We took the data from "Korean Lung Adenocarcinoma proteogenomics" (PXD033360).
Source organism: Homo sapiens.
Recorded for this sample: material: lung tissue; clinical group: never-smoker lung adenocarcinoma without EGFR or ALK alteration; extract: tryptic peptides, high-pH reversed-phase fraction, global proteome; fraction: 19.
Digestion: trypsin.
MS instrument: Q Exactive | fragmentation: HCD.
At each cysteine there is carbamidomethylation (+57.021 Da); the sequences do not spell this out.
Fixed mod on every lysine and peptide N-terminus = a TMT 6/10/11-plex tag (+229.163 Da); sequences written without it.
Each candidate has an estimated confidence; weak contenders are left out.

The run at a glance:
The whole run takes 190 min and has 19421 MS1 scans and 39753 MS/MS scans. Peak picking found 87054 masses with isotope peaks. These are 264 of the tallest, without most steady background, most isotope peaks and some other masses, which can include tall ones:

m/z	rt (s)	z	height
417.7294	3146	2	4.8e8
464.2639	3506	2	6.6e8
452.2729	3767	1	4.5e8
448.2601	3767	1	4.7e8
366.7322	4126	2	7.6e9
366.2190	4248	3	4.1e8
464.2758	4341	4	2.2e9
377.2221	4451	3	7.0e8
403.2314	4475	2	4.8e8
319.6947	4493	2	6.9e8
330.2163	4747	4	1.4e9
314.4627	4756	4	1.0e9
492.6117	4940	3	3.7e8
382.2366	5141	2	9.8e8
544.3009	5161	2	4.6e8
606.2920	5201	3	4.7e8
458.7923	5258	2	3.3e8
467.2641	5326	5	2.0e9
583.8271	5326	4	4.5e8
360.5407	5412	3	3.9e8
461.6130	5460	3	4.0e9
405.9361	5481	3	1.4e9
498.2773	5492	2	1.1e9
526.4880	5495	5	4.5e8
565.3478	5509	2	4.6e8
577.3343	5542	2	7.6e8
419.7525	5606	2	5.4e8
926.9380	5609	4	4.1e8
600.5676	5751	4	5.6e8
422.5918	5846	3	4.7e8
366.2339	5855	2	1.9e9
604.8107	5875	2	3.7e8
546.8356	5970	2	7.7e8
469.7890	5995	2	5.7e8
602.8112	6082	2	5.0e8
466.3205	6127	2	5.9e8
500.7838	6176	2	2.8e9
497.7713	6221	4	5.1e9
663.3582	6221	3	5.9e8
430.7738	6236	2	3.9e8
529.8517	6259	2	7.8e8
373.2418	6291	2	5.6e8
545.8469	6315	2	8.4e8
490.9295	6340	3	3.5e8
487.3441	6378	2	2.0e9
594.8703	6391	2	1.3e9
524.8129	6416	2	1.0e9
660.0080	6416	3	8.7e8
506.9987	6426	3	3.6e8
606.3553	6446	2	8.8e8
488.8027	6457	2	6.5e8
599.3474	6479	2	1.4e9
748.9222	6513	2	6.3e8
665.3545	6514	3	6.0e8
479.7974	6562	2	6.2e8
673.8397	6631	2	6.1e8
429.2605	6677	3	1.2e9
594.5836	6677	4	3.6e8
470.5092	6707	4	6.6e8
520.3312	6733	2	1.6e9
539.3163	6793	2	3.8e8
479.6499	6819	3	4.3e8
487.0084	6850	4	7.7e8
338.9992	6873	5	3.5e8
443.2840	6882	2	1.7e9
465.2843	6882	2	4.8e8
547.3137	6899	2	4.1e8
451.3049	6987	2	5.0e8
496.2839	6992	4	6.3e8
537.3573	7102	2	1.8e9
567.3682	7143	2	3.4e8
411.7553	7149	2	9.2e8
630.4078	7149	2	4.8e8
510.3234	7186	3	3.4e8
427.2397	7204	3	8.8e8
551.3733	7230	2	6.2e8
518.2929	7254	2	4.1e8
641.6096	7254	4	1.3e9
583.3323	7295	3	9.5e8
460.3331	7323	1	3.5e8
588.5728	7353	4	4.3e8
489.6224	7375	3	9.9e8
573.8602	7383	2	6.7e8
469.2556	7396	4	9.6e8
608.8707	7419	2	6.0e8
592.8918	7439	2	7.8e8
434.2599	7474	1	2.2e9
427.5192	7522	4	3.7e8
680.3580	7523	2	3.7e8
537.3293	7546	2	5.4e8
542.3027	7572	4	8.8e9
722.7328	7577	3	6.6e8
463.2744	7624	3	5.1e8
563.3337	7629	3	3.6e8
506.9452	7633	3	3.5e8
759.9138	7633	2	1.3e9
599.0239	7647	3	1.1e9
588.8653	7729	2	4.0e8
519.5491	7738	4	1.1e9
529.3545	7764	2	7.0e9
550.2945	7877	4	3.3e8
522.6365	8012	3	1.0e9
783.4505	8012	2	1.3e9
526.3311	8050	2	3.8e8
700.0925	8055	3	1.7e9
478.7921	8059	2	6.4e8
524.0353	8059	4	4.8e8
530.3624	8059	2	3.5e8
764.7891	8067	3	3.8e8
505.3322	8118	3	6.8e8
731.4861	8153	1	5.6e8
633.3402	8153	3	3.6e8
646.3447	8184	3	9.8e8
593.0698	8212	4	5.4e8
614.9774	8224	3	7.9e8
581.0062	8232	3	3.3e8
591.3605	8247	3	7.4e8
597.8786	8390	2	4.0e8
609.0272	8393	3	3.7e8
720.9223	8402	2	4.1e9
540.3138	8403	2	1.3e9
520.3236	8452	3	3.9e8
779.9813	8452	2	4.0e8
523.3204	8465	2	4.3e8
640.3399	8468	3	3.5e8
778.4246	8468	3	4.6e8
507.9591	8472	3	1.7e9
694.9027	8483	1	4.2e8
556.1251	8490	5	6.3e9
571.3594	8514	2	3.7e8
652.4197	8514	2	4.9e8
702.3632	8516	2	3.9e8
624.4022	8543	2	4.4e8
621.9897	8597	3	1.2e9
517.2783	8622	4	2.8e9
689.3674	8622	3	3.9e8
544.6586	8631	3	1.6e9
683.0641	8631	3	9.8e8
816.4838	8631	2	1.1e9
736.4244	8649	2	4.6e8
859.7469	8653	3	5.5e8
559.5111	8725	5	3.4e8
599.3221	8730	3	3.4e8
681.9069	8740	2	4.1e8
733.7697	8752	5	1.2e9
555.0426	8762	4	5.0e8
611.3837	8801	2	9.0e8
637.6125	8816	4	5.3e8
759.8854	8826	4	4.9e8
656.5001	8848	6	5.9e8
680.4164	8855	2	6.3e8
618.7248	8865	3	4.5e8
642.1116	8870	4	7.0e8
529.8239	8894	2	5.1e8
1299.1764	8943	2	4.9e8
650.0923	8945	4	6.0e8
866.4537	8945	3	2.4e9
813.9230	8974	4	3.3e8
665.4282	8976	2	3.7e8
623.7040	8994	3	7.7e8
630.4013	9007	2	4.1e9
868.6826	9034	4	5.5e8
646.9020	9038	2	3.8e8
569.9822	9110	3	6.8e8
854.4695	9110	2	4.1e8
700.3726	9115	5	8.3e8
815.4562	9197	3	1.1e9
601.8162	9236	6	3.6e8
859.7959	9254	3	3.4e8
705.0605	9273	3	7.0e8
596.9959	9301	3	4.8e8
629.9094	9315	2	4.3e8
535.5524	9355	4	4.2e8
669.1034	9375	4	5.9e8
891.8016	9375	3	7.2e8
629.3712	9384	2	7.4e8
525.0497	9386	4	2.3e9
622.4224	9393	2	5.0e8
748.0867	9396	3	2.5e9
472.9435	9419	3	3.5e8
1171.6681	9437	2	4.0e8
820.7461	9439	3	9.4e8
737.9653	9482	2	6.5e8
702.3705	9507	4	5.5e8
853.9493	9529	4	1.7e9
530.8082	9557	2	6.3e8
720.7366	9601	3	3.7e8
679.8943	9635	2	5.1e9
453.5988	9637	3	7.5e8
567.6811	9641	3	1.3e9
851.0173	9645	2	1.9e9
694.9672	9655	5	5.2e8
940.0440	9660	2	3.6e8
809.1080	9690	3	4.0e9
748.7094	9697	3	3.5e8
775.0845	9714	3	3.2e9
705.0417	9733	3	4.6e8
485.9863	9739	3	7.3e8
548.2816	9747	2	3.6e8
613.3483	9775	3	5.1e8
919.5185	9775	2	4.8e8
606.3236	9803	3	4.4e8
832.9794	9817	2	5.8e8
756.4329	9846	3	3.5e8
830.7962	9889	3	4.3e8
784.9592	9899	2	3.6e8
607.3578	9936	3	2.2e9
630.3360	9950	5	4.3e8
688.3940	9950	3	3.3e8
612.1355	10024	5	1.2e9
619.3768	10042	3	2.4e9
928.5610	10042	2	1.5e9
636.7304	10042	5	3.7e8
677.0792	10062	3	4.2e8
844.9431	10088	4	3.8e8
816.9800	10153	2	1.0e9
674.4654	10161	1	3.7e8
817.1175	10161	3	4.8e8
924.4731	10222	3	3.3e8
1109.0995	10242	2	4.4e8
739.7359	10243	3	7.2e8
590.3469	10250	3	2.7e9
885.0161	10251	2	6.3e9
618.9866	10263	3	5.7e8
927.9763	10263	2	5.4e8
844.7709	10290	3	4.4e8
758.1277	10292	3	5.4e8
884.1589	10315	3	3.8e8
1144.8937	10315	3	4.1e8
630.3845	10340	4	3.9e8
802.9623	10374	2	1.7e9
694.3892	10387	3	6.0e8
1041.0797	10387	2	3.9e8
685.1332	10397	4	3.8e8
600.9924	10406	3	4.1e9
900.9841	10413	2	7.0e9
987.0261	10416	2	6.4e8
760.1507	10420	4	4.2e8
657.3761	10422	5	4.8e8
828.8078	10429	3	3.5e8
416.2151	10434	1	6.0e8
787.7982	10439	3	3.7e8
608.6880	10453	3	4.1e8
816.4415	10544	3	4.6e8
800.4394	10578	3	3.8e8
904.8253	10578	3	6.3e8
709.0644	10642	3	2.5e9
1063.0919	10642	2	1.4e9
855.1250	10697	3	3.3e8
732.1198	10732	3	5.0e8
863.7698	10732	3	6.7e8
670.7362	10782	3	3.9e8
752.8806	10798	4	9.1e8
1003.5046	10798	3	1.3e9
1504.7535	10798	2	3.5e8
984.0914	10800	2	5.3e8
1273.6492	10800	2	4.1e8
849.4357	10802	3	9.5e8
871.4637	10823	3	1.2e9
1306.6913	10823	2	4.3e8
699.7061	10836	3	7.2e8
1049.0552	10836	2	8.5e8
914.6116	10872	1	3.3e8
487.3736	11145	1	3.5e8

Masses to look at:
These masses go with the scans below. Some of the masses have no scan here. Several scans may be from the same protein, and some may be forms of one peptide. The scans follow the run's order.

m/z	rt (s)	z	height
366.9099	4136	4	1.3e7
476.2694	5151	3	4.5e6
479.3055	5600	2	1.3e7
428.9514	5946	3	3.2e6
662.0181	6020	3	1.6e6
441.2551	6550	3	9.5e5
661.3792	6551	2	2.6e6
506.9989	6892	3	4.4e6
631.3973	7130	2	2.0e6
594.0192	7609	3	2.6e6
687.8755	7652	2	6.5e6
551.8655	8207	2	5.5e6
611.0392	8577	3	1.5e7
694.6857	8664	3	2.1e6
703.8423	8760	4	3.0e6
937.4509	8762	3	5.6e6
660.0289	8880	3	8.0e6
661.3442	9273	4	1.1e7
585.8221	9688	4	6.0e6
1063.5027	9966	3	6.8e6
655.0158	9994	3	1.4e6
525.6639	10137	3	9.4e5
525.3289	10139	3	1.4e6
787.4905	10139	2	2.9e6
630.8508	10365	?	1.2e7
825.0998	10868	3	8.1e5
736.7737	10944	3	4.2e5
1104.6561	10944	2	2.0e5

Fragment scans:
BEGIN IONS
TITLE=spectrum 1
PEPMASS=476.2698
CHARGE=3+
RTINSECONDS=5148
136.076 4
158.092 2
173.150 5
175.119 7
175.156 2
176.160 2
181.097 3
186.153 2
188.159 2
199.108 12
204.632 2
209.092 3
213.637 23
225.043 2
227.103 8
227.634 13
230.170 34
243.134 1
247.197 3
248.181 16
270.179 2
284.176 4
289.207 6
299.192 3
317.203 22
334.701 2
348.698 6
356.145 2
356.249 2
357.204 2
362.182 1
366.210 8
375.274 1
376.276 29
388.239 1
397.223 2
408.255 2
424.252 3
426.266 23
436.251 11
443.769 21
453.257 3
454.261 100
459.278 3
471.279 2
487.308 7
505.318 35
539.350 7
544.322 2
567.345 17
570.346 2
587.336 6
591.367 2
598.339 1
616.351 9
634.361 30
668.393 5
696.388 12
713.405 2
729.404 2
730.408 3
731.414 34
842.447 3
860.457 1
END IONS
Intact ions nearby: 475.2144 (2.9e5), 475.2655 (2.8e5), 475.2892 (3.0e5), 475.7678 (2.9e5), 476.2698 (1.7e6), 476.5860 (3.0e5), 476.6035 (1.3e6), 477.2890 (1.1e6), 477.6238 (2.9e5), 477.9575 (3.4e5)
Putative peptide: SHLEPEEK, 99%
Protein: HIRA-interacting protein 3 (HIRIP3, Q9BW71)
Peak assignments:
- 454.261: b2
- 505.318: y2
- 230.170: whole tag
- 731.414: y4
- 634.361: y3
- 376.276: y1
- 426.266: a2
- 317.203: b1
- 567.345: b3
- 227.634: b2++
- 696.388: b4
- 199.108: internal EP-CO
- 436.251: b2-H2O
- 616.351: y3-H2O
- 366.210: y4++
- 227.103: internal EP
- 539.350: a3
- 487.308: y2-H2O
- 348.698: b4++
- 289.207: a1
- 668.393: a4
- 284.176: b3++
- 842.447: y5-H2O
- 209.092: internal EP-H2O
- 357.204: y4-H2O++
- 713.405: y4-H2O
- 356.145: internal EPE
- 397.223: b5++
- 860.457: y5
- 243.134: internal LE

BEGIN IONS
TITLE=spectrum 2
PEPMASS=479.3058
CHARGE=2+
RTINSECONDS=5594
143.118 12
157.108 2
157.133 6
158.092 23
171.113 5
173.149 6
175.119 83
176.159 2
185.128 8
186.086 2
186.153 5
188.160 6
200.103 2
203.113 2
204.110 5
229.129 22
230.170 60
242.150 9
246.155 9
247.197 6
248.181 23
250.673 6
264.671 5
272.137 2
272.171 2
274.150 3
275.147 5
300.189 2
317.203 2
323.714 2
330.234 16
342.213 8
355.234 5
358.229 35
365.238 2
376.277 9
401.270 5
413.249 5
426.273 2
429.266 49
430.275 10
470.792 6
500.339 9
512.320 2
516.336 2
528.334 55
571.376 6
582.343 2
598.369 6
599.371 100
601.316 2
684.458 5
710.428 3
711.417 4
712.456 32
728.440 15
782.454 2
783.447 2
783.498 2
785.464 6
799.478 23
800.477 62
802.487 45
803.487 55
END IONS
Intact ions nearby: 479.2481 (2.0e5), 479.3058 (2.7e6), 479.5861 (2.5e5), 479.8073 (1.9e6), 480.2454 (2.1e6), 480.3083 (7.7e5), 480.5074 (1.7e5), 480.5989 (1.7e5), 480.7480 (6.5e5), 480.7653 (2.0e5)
Putative peptide: QAVALAR, 95%
Protein: Propionyl-CoA carboxylase alpha chain, mitochondrial (PCCA, P05165) (or a close relative)
Peak assignments:
- 599.371: b4
- 175.119: y1
- 230.170: whole tag
- 528.334: b3
- 429.266: b2
- 358.229: b1
- 712.456: b5
- 158.092: y1-NH3
- 229.129: y2-NH3
- 330.234: a1
- 143.118: internal AV-CO
- 430.275: y4
- 242.150: internal AVA
- 500.339: a3
- 246.155: y2
- 342.213: y3-NH3
- 185.128: internal AL
- 571.376: a4
- 470.792: p-NH3++
- 157.133: internal AL-CO
- 413.249: y4-NH3
- 171.113: internal AV
- 401.270: a2
- 684.458: a5
- 355.234: internal AVAL
- 157.108: y1-H2O
- 582.343: b4-NH3
- 512.320: y5-NH3
- 783.498: b6

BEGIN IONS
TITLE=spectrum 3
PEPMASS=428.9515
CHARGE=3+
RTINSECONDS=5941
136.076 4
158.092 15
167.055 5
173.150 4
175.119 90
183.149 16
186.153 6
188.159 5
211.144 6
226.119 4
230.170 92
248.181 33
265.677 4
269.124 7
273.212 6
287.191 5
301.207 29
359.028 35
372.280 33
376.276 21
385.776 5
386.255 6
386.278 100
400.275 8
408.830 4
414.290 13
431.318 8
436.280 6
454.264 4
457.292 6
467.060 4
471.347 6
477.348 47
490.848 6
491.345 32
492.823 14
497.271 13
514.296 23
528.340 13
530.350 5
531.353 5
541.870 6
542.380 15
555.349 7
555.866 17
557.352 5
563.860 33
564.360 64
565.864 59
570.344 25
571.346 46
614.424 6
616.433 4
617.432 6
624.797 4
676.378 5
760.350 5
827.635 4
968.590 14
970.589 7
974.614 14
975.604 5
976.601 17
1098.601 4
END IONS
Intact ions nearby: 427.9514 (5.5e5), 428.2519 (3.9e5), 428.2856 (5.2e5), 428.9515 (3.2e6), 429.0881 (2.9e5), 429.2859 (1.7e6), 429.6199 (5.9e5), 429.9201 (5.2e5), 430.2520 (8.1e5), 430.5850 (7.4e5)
Putative peptide: ALKPIER, 95%
Protein: Nuclear receptor coactivator 7 (NCOA7, Q8NI08)
Peak assignments:
- 386.278: b3++
- 230.170: whole tag
- 175.119: y1
- 491.345: b5++
- 301.207: b1
- 514.296: y4
- 555.866: b6++
- 158.092: y1-NH3
- 492.823: y6++
- 414.290: b2
- 497.271: y4-NH3
- 436.280: y5++
- 273.212: a1

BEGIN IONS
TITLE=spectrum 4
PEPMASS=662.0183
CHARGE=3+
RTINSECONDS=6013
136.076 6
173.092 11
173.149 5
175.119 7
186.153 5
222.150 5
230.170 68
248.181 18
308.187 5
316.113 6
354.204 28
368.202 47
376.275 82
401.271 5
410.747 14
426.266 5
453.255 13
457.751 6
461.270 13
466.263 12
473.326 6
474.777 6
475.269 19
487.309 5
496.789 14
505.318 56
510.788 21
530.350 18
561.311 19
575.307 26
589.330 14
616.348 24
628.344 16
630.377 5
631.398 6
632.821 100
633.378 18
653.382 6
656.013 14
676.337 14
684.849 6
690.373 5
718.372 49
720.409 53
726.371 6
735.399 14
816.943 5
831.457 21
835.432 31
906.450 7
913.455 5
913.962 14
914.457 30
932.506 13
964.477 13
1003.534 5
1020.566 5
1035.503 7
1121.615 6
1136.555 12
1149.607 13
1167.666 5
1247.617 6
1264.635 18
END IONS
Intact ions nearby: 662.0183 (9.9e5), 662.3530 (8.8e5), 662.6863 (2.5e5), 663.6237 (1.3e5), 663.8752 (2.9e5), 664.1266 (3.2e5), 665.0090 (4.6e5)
Putative peptide: GRYEITAEDSQEK, 99%
Protein: Phosphorylated adapter RNA export protein (PHAX, Q9H814)
Peak assignments:
- 632.821: b9++
- 376.275: y1
- 230.170: whole tag
- 505.318: y2
- 720.409: y4
- 718.372: b4-NH3
- 368.202: b4++
- 835.432: y5
- 575.307: b8++
- 616.348: y3-NH3
- 510.788: b7++
- 831.457: b5-NH3
- 475.269: b6++
- 1264.635: b9
- 633.378: y3
- 656.013: p-H2O+++
- 735.399: b4
- 676.337: b10++
- 589.330: b3-NH3
- 964.477: y6
- 932.506: b6-NH3
- 1149.607: b8
- 1136.555: y8
- 466.263: b6-H2O++
- 173.092: internal TA
- 136.076: imm Y
- 1121.615: a8
- 316.113: internal AED
- 1247.617: b9-NH3
- 1020.566: b7
- 426.266: b2-NH3
- 487.309: y2-H2O
- 1003.534: b7-NH3
- 222.150: b2++
- 308.187: y3-H2O++

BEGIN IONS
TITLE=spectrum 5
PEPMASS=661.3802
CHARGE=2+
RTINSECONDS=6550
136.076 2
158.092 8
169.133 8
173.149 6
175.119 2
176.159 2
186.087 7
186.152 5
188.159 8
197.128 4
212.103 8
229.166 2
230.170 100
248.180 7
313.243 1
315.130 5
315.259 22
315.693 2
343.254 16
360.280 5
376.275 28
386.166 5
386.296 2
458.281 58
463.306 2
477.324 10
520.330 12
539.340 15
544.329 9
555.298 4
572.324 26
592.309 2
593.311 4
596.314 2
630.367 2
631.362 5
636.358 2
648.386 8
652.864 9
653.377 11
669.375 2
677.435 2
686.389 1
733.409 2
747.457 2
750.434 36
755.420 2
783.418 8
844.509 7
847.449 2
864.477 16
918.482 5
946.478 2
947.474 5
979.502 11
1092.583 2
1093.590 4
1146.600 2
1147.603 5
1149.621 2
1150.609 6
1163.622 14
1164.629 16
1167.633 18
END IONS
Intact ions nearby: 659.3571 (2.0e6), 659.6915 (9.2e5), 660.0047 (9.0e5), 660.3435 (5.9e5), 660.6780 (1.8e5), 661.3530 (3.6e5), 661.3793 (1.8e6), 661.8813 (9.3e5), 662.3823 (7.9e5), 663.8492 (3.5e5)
Putative peptide: IDNPNYK, 99%
Protein: Calnexin (CANX, P27824)
Peak assignments:
- 230.170: whole tag
- 458.281: b2
- 750.434: y4
- 376.275: y1
- 572.324: b3
- 315.259: a1
- 343.254: b1
- 864.477: y5
- 539.340: y2
- 979.502: y6
- 653.377: y3
- 652.864: p-NH3++
- 544.329: a3
- 783.418: b5
- 212.103: internal NP
- 918.482: a6
- 555.298: b3-NH3
- 636.358: y3-NH3
- 755.420: a5
- 136.076: imm Y
- 847.449: y5-NH3
- 669.375: b4
- 946.478: b6
- 733.409: y4-NH3

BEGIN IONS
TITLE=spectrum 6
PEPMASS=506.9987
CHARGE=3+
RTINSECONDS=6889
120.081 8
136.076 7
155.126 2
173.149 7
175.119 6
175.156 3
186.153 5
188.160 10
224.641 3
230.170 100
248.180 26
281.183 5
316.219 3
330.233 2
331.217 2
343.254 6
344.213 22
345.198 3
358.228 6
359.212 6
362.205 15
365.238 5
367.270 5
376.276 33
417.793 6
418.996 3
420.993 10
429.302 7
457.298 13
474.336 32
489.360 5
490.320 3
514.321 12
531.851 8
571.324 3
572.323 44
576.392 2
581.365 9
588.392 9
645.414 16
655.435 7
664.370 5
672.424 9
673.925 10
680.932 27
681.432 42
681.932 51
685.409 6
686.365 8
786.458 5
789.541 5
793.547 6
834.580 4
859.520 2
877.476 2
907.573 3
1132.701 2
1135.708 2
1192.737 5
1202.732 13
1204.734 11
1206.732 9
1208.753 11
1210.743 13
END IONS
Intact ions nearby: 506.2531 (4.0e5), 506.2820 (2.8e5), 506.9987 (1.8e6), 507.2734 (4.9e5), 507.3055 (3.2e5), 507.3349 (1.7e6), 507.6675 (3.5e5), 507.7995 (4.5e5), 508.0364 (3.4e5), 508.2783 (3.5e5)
Putative peptide: NLDITKK, 99%
Protein: Rho guanine nucleotide exchange factor 1 (ARHGEF1, Q92888)
Peak assignments:
- 230.170: whole tag
- 572.323: b3
- 376.276: y1
- 474.336: y4++
- 344.213: b1
- 457.298: b2
- 588.392: y6++
- 531.851: y5++
- 429.302: a2
- 685.409: b4
- 417.793: y3++
- 786.458: b5
- 367.270: y2++
- 834.580: y3
- 316.219: a1

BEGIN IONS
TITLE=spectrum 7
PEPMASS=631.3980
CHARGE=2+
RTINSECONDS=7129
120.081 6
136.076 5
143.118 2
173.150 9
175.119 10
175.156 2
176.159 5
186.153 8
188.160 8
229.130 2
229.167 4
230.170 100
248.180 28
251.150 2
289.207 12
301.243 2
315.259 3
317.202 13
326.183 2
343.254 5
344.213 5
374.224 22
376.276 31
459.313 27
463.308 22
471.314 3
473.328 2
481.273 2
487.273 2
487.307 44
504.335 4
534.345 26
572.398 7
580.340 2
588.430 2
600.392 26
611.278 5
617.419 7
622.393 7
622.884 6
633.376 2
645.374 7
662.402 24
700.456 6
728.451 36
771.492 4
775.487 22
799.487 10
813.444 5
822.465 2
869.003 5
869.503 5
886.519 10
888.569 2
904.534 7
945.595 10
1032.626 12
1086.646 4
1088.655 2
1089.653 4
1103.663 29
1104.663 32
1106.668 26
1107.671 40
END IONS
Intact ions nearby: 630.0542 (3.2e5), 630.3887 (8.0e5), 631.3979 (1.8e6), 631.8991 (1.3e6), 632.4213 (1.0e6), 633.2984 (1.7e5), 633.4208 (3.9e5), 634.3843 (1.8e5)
Putative peptide: SGLLQASK, 99%
Protein: Prenylcysteine oxidase 1 (PCYOX1, Q9UHG3)
Peak assignments:
- 230.170: whole tag
- 487.307: b3
- 728.451: b5
- 376.276: y1
- 459.313: a3
- 600.392: b4
- 534.345: y3
- 662.402: y4
- 775.487: y5
- 374.224: b2
- 463.308: y2
- 317.202: b1
- 289.207: a1
- 945.595: y7
- 799.487: b6
- 886.519: b7
- 622.393: p-H2O++
- 645.374: y4-NH3
- 572.398: a4
- 700.456: a5
- 622.884: p-NH3++
- 771.492: a6
- 888.569: y6

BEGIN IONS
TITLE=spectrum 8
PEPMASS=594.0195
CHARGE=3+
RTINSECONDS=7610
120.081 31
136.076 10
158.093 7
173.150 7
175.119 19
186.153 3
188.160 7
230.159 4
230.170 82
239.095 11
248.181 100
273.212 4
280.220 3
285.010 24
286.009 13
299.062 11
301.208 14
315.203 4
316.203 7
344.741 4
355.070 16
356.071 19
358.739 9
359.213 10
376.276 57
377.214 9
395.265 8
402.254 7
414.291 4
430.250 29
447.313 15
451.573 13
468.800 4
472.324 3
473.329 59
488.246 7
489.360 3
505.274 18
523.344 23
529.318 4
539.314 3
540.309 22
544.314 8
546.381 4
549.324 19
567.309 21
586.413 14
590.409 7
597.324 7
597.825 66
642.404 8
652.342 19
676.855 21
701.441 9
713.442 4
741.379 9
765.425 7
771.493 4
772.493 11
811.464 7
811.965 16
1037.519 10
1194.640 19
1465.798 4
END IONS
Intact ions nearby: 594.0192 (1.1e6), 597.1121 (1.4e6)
Putative peptide: KETFDDLPK, 99%
Protein: Ras-related protein Rab-12 (RAB12, Q6IQ22)
Peak assignments:
- 230.170: whole tag
- 597.825: b6++
- 473.329: y2
- 376.276: y1
- 120.081: imm F
- 540.309: b5++
- 1194.640: b6
- 586.413: y3
- 358.739: b2++
- 701.441: y4

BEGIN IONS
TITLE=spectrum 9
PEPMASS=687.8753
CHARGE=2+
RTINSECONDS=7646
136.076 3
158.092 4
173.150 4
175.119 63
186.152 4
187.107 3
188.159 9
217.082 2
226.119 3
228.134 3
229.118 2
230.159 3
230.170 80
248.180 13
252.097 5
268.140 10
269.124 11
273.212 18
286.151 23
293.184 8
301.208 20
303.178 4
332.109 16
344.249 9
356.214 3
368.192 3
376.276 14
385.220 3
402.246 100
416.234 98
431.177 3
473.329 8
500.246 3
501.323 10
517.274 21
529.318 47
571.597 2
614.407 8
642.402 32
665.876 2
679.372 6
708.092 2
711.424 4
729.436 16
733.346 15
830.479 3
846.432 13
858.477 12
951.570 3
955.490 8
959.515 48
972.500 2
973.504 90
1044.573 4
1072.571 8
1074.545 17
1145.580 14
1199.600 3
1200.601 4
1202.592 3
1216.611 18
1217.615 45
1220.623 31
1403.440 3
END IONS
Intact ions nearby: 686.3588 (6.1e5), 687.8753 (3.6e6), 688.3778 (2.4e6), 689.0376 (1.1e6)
Putative peptide: ADLISEDVQR, 99%
Protein: Rho guanine nucleotide exchange factor 1 (ARHGEF1, Q92888)
Peak assignments:
- 402.246: y3
- 416.234: b2
- 973.504: b7
- 230.170: whole tag
- 175.119: y1
- 959.515: y8
- 529.318: b3
- 642.402: b4
- 286.151: y2-NH3
- 517.274: y4
- 301.208: b1
- 273.212: a1
- 1074.545: y9
- 332.109: internal SED
- 729.436: b5
- 733.346: y6
- 846.432: y7
- 858.477: b6
- 501.323: a3
- 614.407: a4
- 1072.571: b8
- 955.490: b7-H2O
- 158.092: y1-NH3
- 1044.573: a8
- 711.424: b5-H2O
- 303.178: y2
- 830.479: a6
- 500.246: y4-NH3
- 385.220: y3-NH3
- 431.177: internal SEDV
- 228.134: internal VQ
- 229.118: internal DL
- 217.082: internal SE

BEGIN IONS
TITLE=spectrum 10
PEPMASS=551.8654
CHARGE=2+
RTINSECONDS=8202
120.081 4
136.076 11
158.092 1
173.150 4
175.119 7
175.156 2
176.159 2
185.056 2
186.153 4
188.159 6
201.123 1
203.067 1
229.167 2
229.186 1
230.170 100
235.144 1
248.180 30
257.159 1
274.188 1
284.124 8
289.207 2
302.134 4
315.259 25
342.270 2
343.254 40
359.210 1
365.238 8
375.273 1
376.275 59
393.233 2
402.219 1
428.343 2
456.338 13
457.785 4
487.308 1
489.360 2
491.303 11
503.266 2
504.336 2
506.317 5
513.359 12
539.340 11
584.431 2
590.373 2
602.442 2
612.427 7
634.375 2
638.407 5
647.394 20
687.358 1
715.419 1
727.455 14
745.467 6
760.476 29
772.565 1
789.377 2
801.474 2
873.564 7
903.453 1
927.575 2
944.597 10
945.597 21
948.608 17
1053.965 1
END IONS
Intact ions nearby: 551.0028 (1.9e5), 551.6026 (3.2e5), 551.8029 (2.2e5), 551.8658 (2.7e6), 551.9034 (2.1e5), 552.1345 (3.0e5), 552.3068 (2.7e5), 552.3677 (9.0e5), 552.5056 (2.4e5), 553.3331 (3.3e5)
Putative peptide: LLYPIVR, 85%
Protein: Ubiquitin carboxyl-terminal hydrolase 35 (USP35, Q9P2H5)
Peak assignments:
- 230.170: whole tag
- 343.254: b1
- 760.476: y6
- 315.259: a1
- 647.394: y5
- 456.338: b2
- 136.076: imm Y
- 175.119: y1
- 428.343: a2
- 158.092: y1-NH3
- 257.159: y2-NH3
- 274.188: y2

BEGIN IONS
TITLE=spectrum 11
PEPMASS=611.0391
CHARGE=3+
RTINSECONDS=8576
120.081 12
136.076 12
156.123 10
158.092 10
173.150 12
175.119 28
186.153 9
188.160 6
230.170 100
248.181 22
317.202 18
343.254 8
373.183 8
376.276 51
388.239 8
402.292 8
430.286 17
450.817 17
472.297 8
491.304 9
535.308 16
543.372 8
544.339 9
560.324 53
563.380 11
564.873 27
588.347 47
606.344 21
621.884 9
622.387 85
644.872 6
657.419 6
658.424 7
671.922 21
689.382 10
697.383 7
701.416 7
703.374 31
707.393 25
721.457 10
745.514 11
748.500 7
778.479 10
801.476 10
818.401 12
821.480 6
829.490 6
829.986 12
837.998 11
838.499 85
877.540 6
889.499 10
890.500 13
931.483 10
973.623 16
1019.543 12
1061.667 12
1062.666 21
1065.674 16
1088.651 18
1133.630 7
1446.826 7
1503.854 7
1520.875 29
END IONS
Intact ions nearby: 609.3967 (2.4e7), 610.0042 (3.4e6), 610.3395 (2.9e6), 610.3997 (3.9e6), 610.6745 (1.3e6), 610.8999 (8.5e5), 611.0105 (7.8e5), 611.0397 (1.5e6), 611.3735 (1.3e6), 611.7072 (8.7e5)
Putative peptide: SILKIDDVVNTR, 99%
Protein: T-complex protein 1 subunit delta (CCT4, P50991)
Peak assignments:
- 230.170: whole tag
- 622.387: b7++
- 588.347: y5
- 703.374: y6
- 175.119: y1
- 564.873: b6++
- 671.922: b8++
- 317.202: b1
- 450.817: b4++
- 430.286: b2
- 818.401: y7
- 721.457: b9++
- 931.483: y8
- 158.092: y1-NH3
- 778.479: b10++
- 373.183: y3-NH3
- 543.372: b3
- 402.292: a2
- 701.416: y10++
- 644.872: y9++

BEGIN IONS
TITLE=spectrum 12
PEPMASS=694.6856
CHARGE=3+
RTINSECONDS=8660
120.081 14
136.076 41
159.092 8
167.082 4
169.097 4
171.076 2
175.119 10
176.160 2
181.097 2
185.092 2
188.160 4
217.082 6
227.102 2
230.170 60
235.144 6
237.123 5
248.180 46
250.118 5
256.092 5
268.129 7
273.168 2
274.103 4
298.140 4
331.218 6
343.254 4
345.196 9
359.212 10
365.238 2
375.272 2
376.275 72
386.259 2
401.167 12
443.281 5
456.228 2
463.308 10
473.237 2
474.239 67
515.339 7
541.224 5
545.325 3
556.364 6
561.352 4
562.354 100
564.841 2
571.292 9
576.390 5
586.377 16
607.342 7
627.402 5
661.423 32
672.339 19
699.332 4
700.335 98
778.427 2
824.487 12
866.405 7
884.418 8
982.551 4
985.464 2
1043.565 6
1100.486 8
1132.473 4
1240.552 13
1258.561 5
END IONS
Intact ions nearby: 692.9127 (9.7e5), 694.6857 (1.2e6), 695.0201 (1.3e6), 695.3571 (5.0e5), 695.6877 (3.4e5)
Putative peptide: EDPEPSTDGTYVWK, 99%
Protein: Prenylcysteine oxidase 1 (PCYOX1, Q9UHG3)
Peak assignments:
- 562.354: y2
- 700.335: b4
- 376.275: y1
- 474.239: b2
- 230.170: whole tag
- 136.076: imm Y
- 661.423: y3
- 672.339: a4
- 1240.552: b10-H2O
- 824.487: y4
- 401.167: internal PSTD
- 359.212: b1
- 571.292: b3
- 884.418: b6
- 1100.486: b8
- 159.092: imm W
- 866.405: b6-H2O
- 331.218: y3++
- 217.082: internal TD
- 256.092: internal TDG-H2O
- 1258.561: b10
- 982.551: y6
- 274.103: internal TDG
- 167.082: internal PS-H2O
- 545.325: y2-NH3
- 273.168: y2-NH3++
- 227.102: internal PE
- 185.092: internal PS
- 456.228: b2-H2O
- 985.464: b7

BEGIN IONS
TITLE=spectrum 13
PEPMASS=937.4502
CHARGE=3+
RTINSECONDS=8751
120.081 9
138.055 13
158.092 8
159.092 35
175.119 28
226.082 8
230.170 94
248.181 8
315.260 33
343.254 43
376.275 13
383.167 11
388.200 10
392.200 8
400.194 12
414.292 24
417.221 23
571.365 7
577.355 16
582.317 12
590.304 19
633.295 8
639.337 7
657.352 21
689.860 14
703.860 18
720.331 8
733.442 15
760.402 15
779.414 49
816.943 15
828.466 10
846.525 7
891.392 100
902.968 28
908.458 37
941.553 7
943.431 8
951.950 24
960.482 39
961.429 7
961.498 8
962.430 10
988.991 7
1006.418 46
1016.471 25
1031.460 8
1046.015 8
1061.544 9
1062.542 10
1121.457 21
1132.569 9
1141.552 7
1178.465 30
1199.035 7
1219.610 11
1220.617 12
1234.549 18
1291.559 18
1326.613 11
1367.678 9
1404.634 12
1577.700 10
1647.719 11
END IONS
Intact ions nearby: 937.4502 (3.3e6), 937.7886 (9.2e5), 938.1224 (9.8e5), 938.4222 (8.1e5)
Putative peptide: IAYSDEVRNELLGDDGNSSENQR, 99%
Protein: Vesicle transport through interaction with t-SNAREs homolog 1A (VTI1A, Q96AJ9)
Peak assignments:
- 891.392: y8
- 230.170: whole tag
- 779.414: b5
- 1006.418: y9
- 343.254: b1
- 960.482: b15++
- 908.458: b6
- 315.260: a1
- 1178.465: y11
- 902.968: b14++
- 175.119: y1
- 1016.471: y18++
- 951.950: y17++
- 414.292: b2
- 417.221: y3
- 1291.559: y12
- 703.860: b10++
- 1234.549: y22++
- 577.355: b3
- 760.402: b11++
- 816.943: b12++
- 400.194: y3-NH3
- 582.317: b8++
- 1404.634: y13
- 1647.719: y15
- 943.431: y17-NH3++
- 158.092: y1-NH3
- 1046.015: b17++
- 633.295: y5
- 720.331: y6
- 988.991: b16++
- 639.337: b9++
- 1199.035: y21++

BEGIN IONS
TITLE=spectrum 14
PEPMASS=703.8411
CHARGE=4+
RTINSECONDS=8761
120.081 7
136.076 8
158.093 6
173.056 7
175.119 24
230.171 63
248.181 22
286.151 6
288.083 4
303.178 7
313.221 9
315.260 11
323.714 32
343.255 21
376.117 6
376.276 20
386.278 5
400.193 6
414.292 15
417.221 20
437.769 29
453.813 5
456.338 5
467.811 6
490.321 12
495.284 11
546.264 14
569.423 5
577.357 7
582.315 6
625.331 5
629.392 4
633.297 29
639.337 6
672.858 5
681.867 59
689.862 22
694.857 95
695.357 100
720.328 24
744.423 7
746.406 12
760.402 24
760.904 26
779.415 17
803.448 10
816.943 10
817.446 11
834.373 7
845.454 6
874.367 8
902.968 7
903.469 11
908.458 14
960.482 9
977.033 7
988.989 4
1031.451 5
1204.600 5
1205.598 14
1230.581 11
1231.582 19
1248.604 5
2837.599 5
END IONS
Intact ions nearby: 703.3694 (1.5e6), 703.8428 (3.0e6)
Putative peptide: IAYSDEVRNELLGDDGNSSENQR selected as M+2, 99%
Protein: Vesicle transport through interaction with t-SNAREs homolog 1A (VTI1A, Q96AJ9)
Peak assignments:
- 695.357: b10-H2O++ M+1
- 694.857: b10-H2O++
- 230.171: whole tag
- 633.297: y5
- 760.904: b11++ M+1
- 175.119: y1
- 760.402: b11++
- 720.328: y6
- 343.255: b1
- 417.221: y3
- 779.415: b5
- 414.292: b2
- 546.264: y4
- 908.458: b6
- 817.446: b12++ M+1
- 315.260: a1
- 903.469: b14++ M+1
- 816.943: b12++
- 960.482: b15++
- 136.076: imm Y
- 874.367: y8-NH3
- 902.968: b14++
- 303.178: y2
- 173.056: internal GD
- 834.373: y7
- 577.357: b3
- 400.193: y3-NH3
- 845.454: b13++
- 158.093: y1-NH3
- 286.151: y2-NH3
- 582.315: b8++
- 639.337: b9++
- 988.989: b16++
- 288.083: internal GDD

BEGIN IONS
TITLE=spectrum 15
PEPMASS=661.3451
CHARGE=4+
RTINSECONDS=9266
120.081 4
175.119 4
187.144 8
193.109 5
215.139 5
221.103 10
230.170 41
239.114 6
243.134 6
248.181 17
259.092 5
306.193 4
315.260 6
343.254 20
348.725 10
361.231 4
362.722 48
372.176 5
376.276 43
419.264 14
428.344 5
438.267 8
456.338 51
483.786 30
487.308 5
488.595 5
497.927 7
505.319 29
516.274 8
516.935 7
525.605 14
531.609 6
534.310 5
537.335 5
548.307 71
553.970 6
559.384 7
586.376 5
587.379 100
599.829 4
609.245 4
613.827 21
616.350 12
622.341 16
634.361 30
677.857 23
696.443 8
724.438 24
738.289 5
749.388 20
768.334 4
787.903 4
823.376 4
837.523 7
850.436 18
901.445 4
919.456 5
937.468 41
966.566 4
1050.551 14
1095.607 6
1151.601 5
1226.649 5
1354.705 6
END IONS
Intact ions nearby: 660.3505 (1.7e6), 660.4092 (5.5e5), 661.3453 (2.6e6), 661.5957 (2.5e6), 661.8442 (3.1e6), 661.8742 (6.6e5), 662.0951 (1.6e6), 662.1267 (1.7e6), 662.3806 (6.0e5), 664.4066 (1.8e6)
Putative peptide: LLMHLEEMQHTISTDEEK, 99%
Protein: Rho guanine nucleotide exchange factor 1 (ARHGEF1, Q92888)
Peak assignments:
- 587.379: b3
- 548.307: b7++
- 456.338: b2
- 362.722: b4++
- 376.276: y1
- 937.468: y6
- 230.170: whole tag
- 634.361: y3
- 483.786: b6++
- 505.319: y2
- 724.438: b4
- 677.857: b9++
- 613.827: b8++
- 343.254: b1
- 749.388: y4
- 850.436: y5
- 419.264: b5++
- 1050.551: y7
- 616.350: y3-H2O
- 221.103: internal HT-H2O
- 187.144: internal TI-CO
- 696.443: a4
- 559.384: a3
- 497.927: b10+++
- 837.523: b5
- 1354.705: b9
- 1095.607: b7
- 243.134: internal LE
- 315.260: a1
- 239.114: internal HT
- 531.609: b11+++
- 487.308: y2-H2O
- 919.456: y6-H2O
- 1151.601: y8
- 428.344: a2
- 259.092: internal EE
- 215.139: internal TI
- 372.176: internal LEE
- 1226.649: b8
- 787.903: b11-H2O++
- 966.566: b6

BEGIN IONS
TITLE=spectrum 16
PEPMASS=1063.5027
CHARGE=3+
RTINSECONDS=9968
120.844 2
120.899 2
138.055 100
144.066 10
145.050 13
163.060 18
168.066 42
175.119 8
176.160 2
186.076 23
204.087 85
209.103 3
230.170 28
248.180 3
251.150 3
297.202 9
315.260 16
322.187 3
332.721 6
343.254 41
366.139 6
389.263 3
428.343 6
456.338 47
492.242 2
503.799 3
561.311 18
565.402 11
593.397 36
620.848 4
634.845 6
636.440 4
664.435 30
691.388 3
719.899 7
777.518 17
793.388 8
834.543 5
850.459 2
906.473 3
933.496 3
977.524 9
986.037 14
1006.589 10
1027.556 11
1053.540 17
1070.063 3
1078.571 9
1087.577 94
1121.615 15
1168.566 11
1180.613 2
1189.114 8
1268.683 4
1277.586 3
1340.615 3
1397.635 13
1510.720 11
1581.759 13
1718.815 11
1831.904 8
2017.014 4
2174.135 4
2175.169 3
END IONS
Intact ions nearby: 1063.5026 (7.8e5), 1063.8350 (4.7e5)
Putative peptide: LLHALGGDDFLGMLN[+1216.4229]R selected as M+1, 90%
Protein: Prenylcysteine oxidase 1 (PCYOX1, Q9UHG3)
Peak assignments:
- 138.055: HexNAc fragment
- 1087.577: Y1++
- 204.087: HexNAc
- 456.338: b2
- 168.066: HexNAc-2H2O
- 343.254: b1
- 593.397: b3
- 664.435: b4
- 230.170: whole tag
- 186.076: HexNAc-H2O
- 561.311: b9++
- 777.518: b5
- 315.260: a1
- 1121.615: b9
- 986.037: Y0++
- 565.402: a3
- 1006.589: b8
- 144.066: HexNAc fragment
- 297.202: b3++
- 175.119: y1
- 1189.114: Y2++
- 719.899: b12++
- 332.721: b4++
- 634.845: b10++
- 366.139: HexHexNAc
- 428.343: a2
- 834.543: b6
- 636.440: a4
- 2174.135: Y1
- 1268.683: b10
- 251.150: internal LH
- 322.187: internal LHA
- 209.103: internal HA
- 503.799: b8++
- 691.388: b11++
- 389.263: b5++
- 850.459: y7

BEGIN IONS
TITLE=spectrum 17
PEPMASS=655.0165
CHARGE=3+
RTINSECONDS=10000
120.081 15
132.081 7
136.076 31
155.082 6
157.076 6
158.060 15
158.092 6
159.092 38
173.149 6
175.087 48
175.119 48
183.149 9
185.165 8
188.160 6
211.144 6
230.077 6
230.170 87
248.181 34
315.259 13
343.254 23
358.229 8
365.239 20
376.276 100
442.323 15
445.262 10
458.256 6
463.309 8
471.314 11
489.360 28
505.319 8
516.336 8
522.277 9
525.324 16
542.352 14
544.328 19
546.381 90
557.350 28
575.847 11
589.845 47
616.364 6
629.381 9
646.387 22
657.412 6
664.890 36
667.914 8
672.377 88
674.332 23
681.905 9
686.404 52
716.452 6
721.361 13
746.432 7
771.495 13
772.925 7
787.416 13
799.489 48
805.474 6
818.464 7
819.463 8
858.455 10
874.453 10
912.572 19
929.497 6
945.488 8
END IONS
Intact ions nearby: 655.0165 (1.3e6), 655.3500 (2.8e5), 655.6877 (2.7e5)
Putative peptide: IVDDWANDGW[+15.9949]GLK, 70%
Protein: Calnexin (CANX, P27824), if the peptide is right
Peak assignments:
- 376.276: y1
- 546.381: y3
- 672.377: b4
- 230.170: whole tag
- 159.092: imm W
- 557.350: b3
- 489.360: y2
- 343.254: b1
- 442.323: b2
- 315.259: a1
- 858.455: b5
- 929.497: b6
- 805.474: y5

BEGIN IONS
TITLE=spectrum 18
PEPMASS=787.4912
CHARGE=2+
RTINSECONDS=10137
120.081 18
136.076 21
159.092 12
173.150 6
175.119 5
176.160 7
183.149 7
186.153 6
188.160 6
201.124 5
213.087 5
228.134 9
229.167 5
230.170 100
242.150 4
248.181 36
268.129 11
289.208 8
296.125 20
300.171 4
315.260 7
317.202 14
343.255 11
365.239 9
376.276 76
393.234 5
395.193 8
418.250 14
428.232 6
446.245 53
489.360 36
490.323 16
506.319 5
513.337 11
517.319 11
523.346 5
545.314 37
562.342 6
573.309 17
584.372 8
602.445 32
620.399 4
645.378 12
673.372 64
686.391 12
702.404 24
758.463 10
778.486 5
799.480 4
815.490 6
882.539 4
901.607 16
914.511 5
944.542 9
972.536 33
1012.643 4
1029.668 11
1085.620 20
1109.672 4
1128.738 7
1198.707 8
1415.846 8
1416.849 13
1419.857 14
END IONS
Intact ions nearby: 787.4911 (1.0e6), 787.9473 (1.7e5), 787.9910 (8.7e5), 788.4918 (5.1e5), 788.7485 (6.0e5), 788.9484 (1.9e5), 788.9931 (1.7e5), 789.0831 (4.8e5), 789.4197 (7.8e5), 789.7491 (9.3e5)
Putative peptide: SEVQLWLLK, 99%
Protein: Nuclear receptor coactivator 7 (NCOA7, Q8NI08)
Peak assignments:
- 230.170: whole tag
- 376.276: y1
- 673.372: b4
- 446.245: b2
- 545.314: b3
- 489.360: y2
- 972.536: b6
- 602.445: y3
- 1085.620: b7
- 901.607: y5
- 317.202: b1
- 418.250: a2
- 159.092: imm W
- 645.378: a4
- 517.319: a3
- 1029.668: y6
- 944.542: a6
- 228.134: internal VQ
- 289.208: a1
- 1198.707: b8
- 1128.738: y7
- 428.232: b2-H2O
- 778.486: p-H2O++
- 242.150: internal QL
- 300.171: internal LW
- 1012.643: y6-NH3

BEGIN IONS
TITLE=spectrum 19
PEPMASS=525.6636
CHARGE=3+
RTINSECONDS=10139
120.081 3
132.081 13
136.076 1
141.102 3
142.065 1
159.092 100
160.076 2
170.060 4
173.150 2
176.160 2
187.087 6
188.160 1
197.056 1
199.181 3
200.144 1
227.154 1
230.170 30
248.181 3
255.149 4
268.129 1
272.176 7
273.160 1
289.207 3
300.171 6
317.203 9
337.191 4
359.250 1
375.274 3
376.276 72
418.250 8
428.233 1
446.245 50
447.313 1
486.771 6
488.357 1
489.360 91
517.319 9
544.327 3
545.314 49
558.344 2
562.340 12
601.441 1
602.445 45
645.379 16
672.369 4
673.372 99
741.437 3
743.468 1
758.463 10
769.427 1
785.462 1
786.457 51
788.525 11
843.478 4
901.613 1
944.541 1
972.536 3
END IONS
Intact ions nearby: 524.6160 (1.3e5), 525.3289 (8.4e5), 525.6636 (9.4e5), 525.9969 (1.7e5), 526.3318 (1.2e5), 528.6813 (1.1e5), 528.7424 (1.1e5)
Putative peptide: SEVQLWLLK selected as M+1, 99%
Protein: Nuclear receptor coactivator 7 (NCOA7, Q8NI08)
Peak assignments:
- 159.092: imm W
- 673.372: b4
- 489.360: y2
- 376.276: y1
- 786.457: b5
- 446.245: b2
- 545.314: b3
- 602.445: y3
- 230.170: whole tag
- 645.379: a4
- 788.525: y4
- 758.463: a5
- 317.203: b1
- 517.319: a3
- 418.250: a2
- 272.176: internal LW-CO
- 300.171: internal LW
- 289.207: a1
- 972.536: b6
- 944.541: a6
- 769.427: b5-NH3
- 428.233: b2-H2O
- 901.613: y5
- 359.250: y1-NH3

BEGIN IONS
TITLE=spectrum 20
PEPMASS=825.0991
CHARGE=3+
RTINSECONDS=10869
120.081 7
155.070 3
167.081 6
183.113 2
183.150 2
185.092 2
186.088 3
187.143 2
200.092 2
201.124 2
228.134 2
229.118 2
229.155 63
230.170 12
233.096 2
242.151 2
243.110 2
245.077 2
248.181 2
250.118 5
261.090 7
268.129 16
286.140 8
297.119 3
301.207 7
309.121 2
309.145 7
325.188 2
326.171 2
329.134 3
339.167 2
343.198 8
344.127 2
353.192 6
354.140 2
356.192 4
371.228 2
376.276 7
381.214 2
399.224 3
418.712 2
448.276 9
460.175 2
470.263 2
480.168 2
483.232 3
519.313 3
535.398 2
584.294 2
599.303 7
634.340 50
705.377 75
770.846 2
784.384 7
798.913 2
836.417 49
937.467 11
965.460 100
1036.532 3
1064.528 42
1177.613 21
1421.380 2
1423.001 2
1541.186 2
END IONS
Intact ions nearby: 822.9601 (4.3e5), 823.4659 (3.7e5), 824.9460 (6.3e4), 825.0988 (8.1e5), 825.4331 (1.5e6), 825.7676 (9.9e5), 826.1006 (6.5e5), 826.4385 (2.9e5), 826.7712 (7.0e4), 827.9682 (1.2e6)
Putative peptide: AFADAMEVIPSTLAENAGLNPI, 99%
Protein: T-complex protein 1 subunit delta (CCT4, P50991)
Peak assignments:
- 965.460: b7
- 705.377: b5
- 229.155: y2
- 634.340: b4
- 836.417: b6
- 1064.528: b8
- 1177.613: b9
- 268.129: internal PST-H2O
- 230.170: whole tag
- 937.467: a7
- 448.276: b2
- 343.198: y3
- 286.140: internal PST
- 599.303: internal PSTLAE
- 261.090: internal ME
- 120.081: imm F
- 301.207: b1
- 167.081: internal PS-H2O
- 356.192: internal NAGL
- 1036.532: a8
- 519.313: b3
- 186.088: internal NA
- 399.224: internal IPST
- 470.263: internal PSTLA
- 243.110: internal NAG
- 185.092: internal PS
- 229.118: internal EV
- 326.171: y3-NH3
- 228.134: internal LN
- 325.188: y3-H2O
- 201.124: internal EV-CO
- 242.151: internal AGL
- 233.096: internal ME-CO

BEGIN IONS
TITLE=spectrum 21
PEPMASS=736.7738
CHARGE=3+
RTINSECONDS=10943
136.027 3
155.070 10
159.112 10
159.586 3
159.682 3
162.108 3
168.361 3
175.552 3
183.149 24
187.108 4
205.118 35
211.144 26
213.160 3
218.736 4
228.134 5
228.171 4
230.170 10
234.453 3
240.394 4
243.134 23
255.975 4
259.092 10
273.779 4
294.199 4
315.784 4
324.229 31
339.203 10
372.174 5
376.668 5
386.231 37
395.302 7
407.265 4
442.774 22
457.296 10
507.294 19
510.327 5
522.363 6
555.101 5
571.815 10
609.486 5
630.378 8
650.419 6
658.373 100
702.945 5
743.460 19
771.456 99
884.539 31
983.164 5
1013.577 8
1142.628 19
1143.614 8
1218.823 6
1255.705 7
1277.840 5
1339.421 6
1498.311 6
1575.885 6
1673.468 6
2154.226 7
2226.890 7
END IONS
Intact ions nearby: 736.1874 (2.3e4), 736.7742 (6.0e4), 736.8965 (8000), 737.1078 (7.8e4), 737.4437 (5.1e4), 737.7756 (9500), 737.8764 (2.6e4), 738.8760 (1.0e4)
Putative peptide: GGISNILEELVVQPLLVSV, 90%
Protein: T-complex protein 1 subunit delta (CCT4, P50991)
Peak assignments:
- 658.373: b5
- 771.456: b6
- 205.118: y2
- 884.539: b7
- 324.229: internal PLL
- 211.144: internal PL
- 183.149: internal PL-CO
- 243.134: internal LE
- 743.460: a6
- 1142.628: b9
- 259.092: internal EE
- 457.296: b3
- 230.170: whole tag
- 339.203: internal QPL
- 1013.577: b8
- 630.378: a5
- 1255.705: b10
- 372.174: internal LEE
- 510.327: internal PLLVS
- 228.134: internal NI
- 187.108: y2-H2O
- 213.160: internal LV

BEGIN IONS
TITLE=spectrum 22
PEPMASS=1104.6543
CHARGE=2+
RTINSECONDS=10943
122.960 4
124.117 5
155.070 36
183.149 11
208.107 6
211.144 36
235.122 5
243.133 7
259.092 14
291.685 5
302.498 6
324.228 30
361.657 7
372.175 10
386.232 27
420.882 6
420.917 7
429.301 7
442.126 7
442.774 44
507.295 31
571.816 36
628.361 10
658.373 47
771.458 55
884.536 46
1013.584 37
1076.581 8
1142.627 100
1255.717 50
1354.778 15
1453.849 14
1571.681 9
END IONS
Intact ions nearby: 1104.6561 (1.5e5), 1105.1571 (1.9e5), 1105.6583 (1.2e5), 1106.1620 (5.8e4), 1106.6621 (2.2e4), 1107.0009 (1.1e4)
Same neutral mass as scan 21, in a different charge state and at about the same time. Recurring here: scan 21's b5, b6, b7, b8, b9 and b10.
Putative peptide: GGISNILEELVVQPLLVSV, 90%
Protein: T-complex protein 1 subunit delta (CCT4, P50991)
Peak assignments:
- 1142.627: b9
- 771.458: b6
- 1255.717: b10
- 658.373: b5
- 884.536: b7
- 1013.584: b8
- 211.144: internal PL
- 324.228: internal PLL
- 1354.778: b11
- 1453.849: b12
- 259.092: internal EE
- 183.149: internal PL-CO
- 372.175: internal LEE
- 243.133: internal LE
- 429.301: a3

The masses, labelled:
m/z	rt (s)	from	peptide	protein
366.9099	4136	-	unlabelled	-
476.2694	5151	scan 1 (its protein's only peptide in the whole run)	SHLEPEEK	HIRIP3 (rests on one peptide)
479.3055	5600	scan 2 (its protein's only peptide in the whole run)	QAVALAR	PCCA (or a close relative) (rests on one peptide)
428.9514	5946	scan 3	ALKPIER	NCOA7
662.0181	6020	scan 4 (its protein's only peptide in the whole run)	GRYEITAEDSQEK	PHAX (rests on one peptide)
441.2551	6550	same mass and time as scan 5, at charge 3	IDNPNYK	CANX
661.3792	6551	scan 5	IDNPNYK	CANX
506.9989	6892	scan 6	NLDITKK	ARHGEF1
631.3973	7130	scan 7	SGLLQASK	PCYOX1
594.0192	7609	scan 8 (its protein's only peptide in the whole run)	KETFDDLPK	RAB12 (rests on one peptide)
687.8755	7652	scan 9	ADLISEDVQR	ARHGEF1
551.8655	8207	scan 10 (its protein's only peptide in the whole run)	LLYPIVR	USP35 (rests on one peptide)
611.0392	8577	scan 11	SILKIDDVVNTR	CCT4
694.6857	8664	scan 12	EDPEPSTDGTYVWK	PCYOX1
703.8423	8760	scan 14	IAYSDEVRNELLGDDGNSSENQR selected as M+2	VTI1A
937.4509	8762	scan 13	IAYSDEVRNELLGDDGNSSENQR	VTI1A
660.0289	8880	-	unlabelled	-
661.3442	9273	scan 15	LLMHLEEMQHTISTDEEK	ARHGEF1
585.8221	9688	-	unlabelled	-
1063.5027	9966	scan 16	LLHALGGDDFLGMLN[+1216.4229]R selected as M+1	PCYOX1
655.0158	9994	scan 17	IVDDWANDGW[+15.9949]GLK (uncertain)	CANX, if the peptide is right
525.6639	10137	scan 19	SEVQLWLLK selected as M+1	NCOA7
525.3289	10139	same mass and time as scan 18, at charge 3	SEVQLWLLK	NCOA7
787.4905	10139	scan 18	SEVQLWLLK	NCOA7
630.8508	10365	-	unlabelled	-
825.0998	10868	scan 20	AFADAMEVIPSTLAENAGLNPI	CCT4
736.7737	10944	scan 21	GGISNILEELVVQPLLVSV	CCT4
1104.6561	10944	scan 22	GGISNILEELVVQPLLVSV	CCT4

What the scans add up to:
- Scans 3, 18 and 19: 2 peptides of Nuclear receptor coactivator 7 (NCOA7, Q8NI08). These scans cover residues 199-205 and 627-635 of its 942 residues.
- Scans 6, 9 and 15: 3 peptides of Rho guanine nucleotide exchange factor 1 (ARHGEF1, Q92888). These scans cover residues 127-136, 197-214 and 640-646 of its 912 residues.
- Scans 7, 12 and 16: 3 peptides of Prenylcysteine oxidase 1 (PCYOX1, Q9UHG3). These scans cover residues 182-197, 259-266 and 393-406 of its 505 residues.
- Scans 11, 20, 21 and 22: 3 peptides of T-complex protein 1 subunit delta (CCT4, P50991). These scans cover residues 453-474, 498-516 and 528-539 of its 539 residues.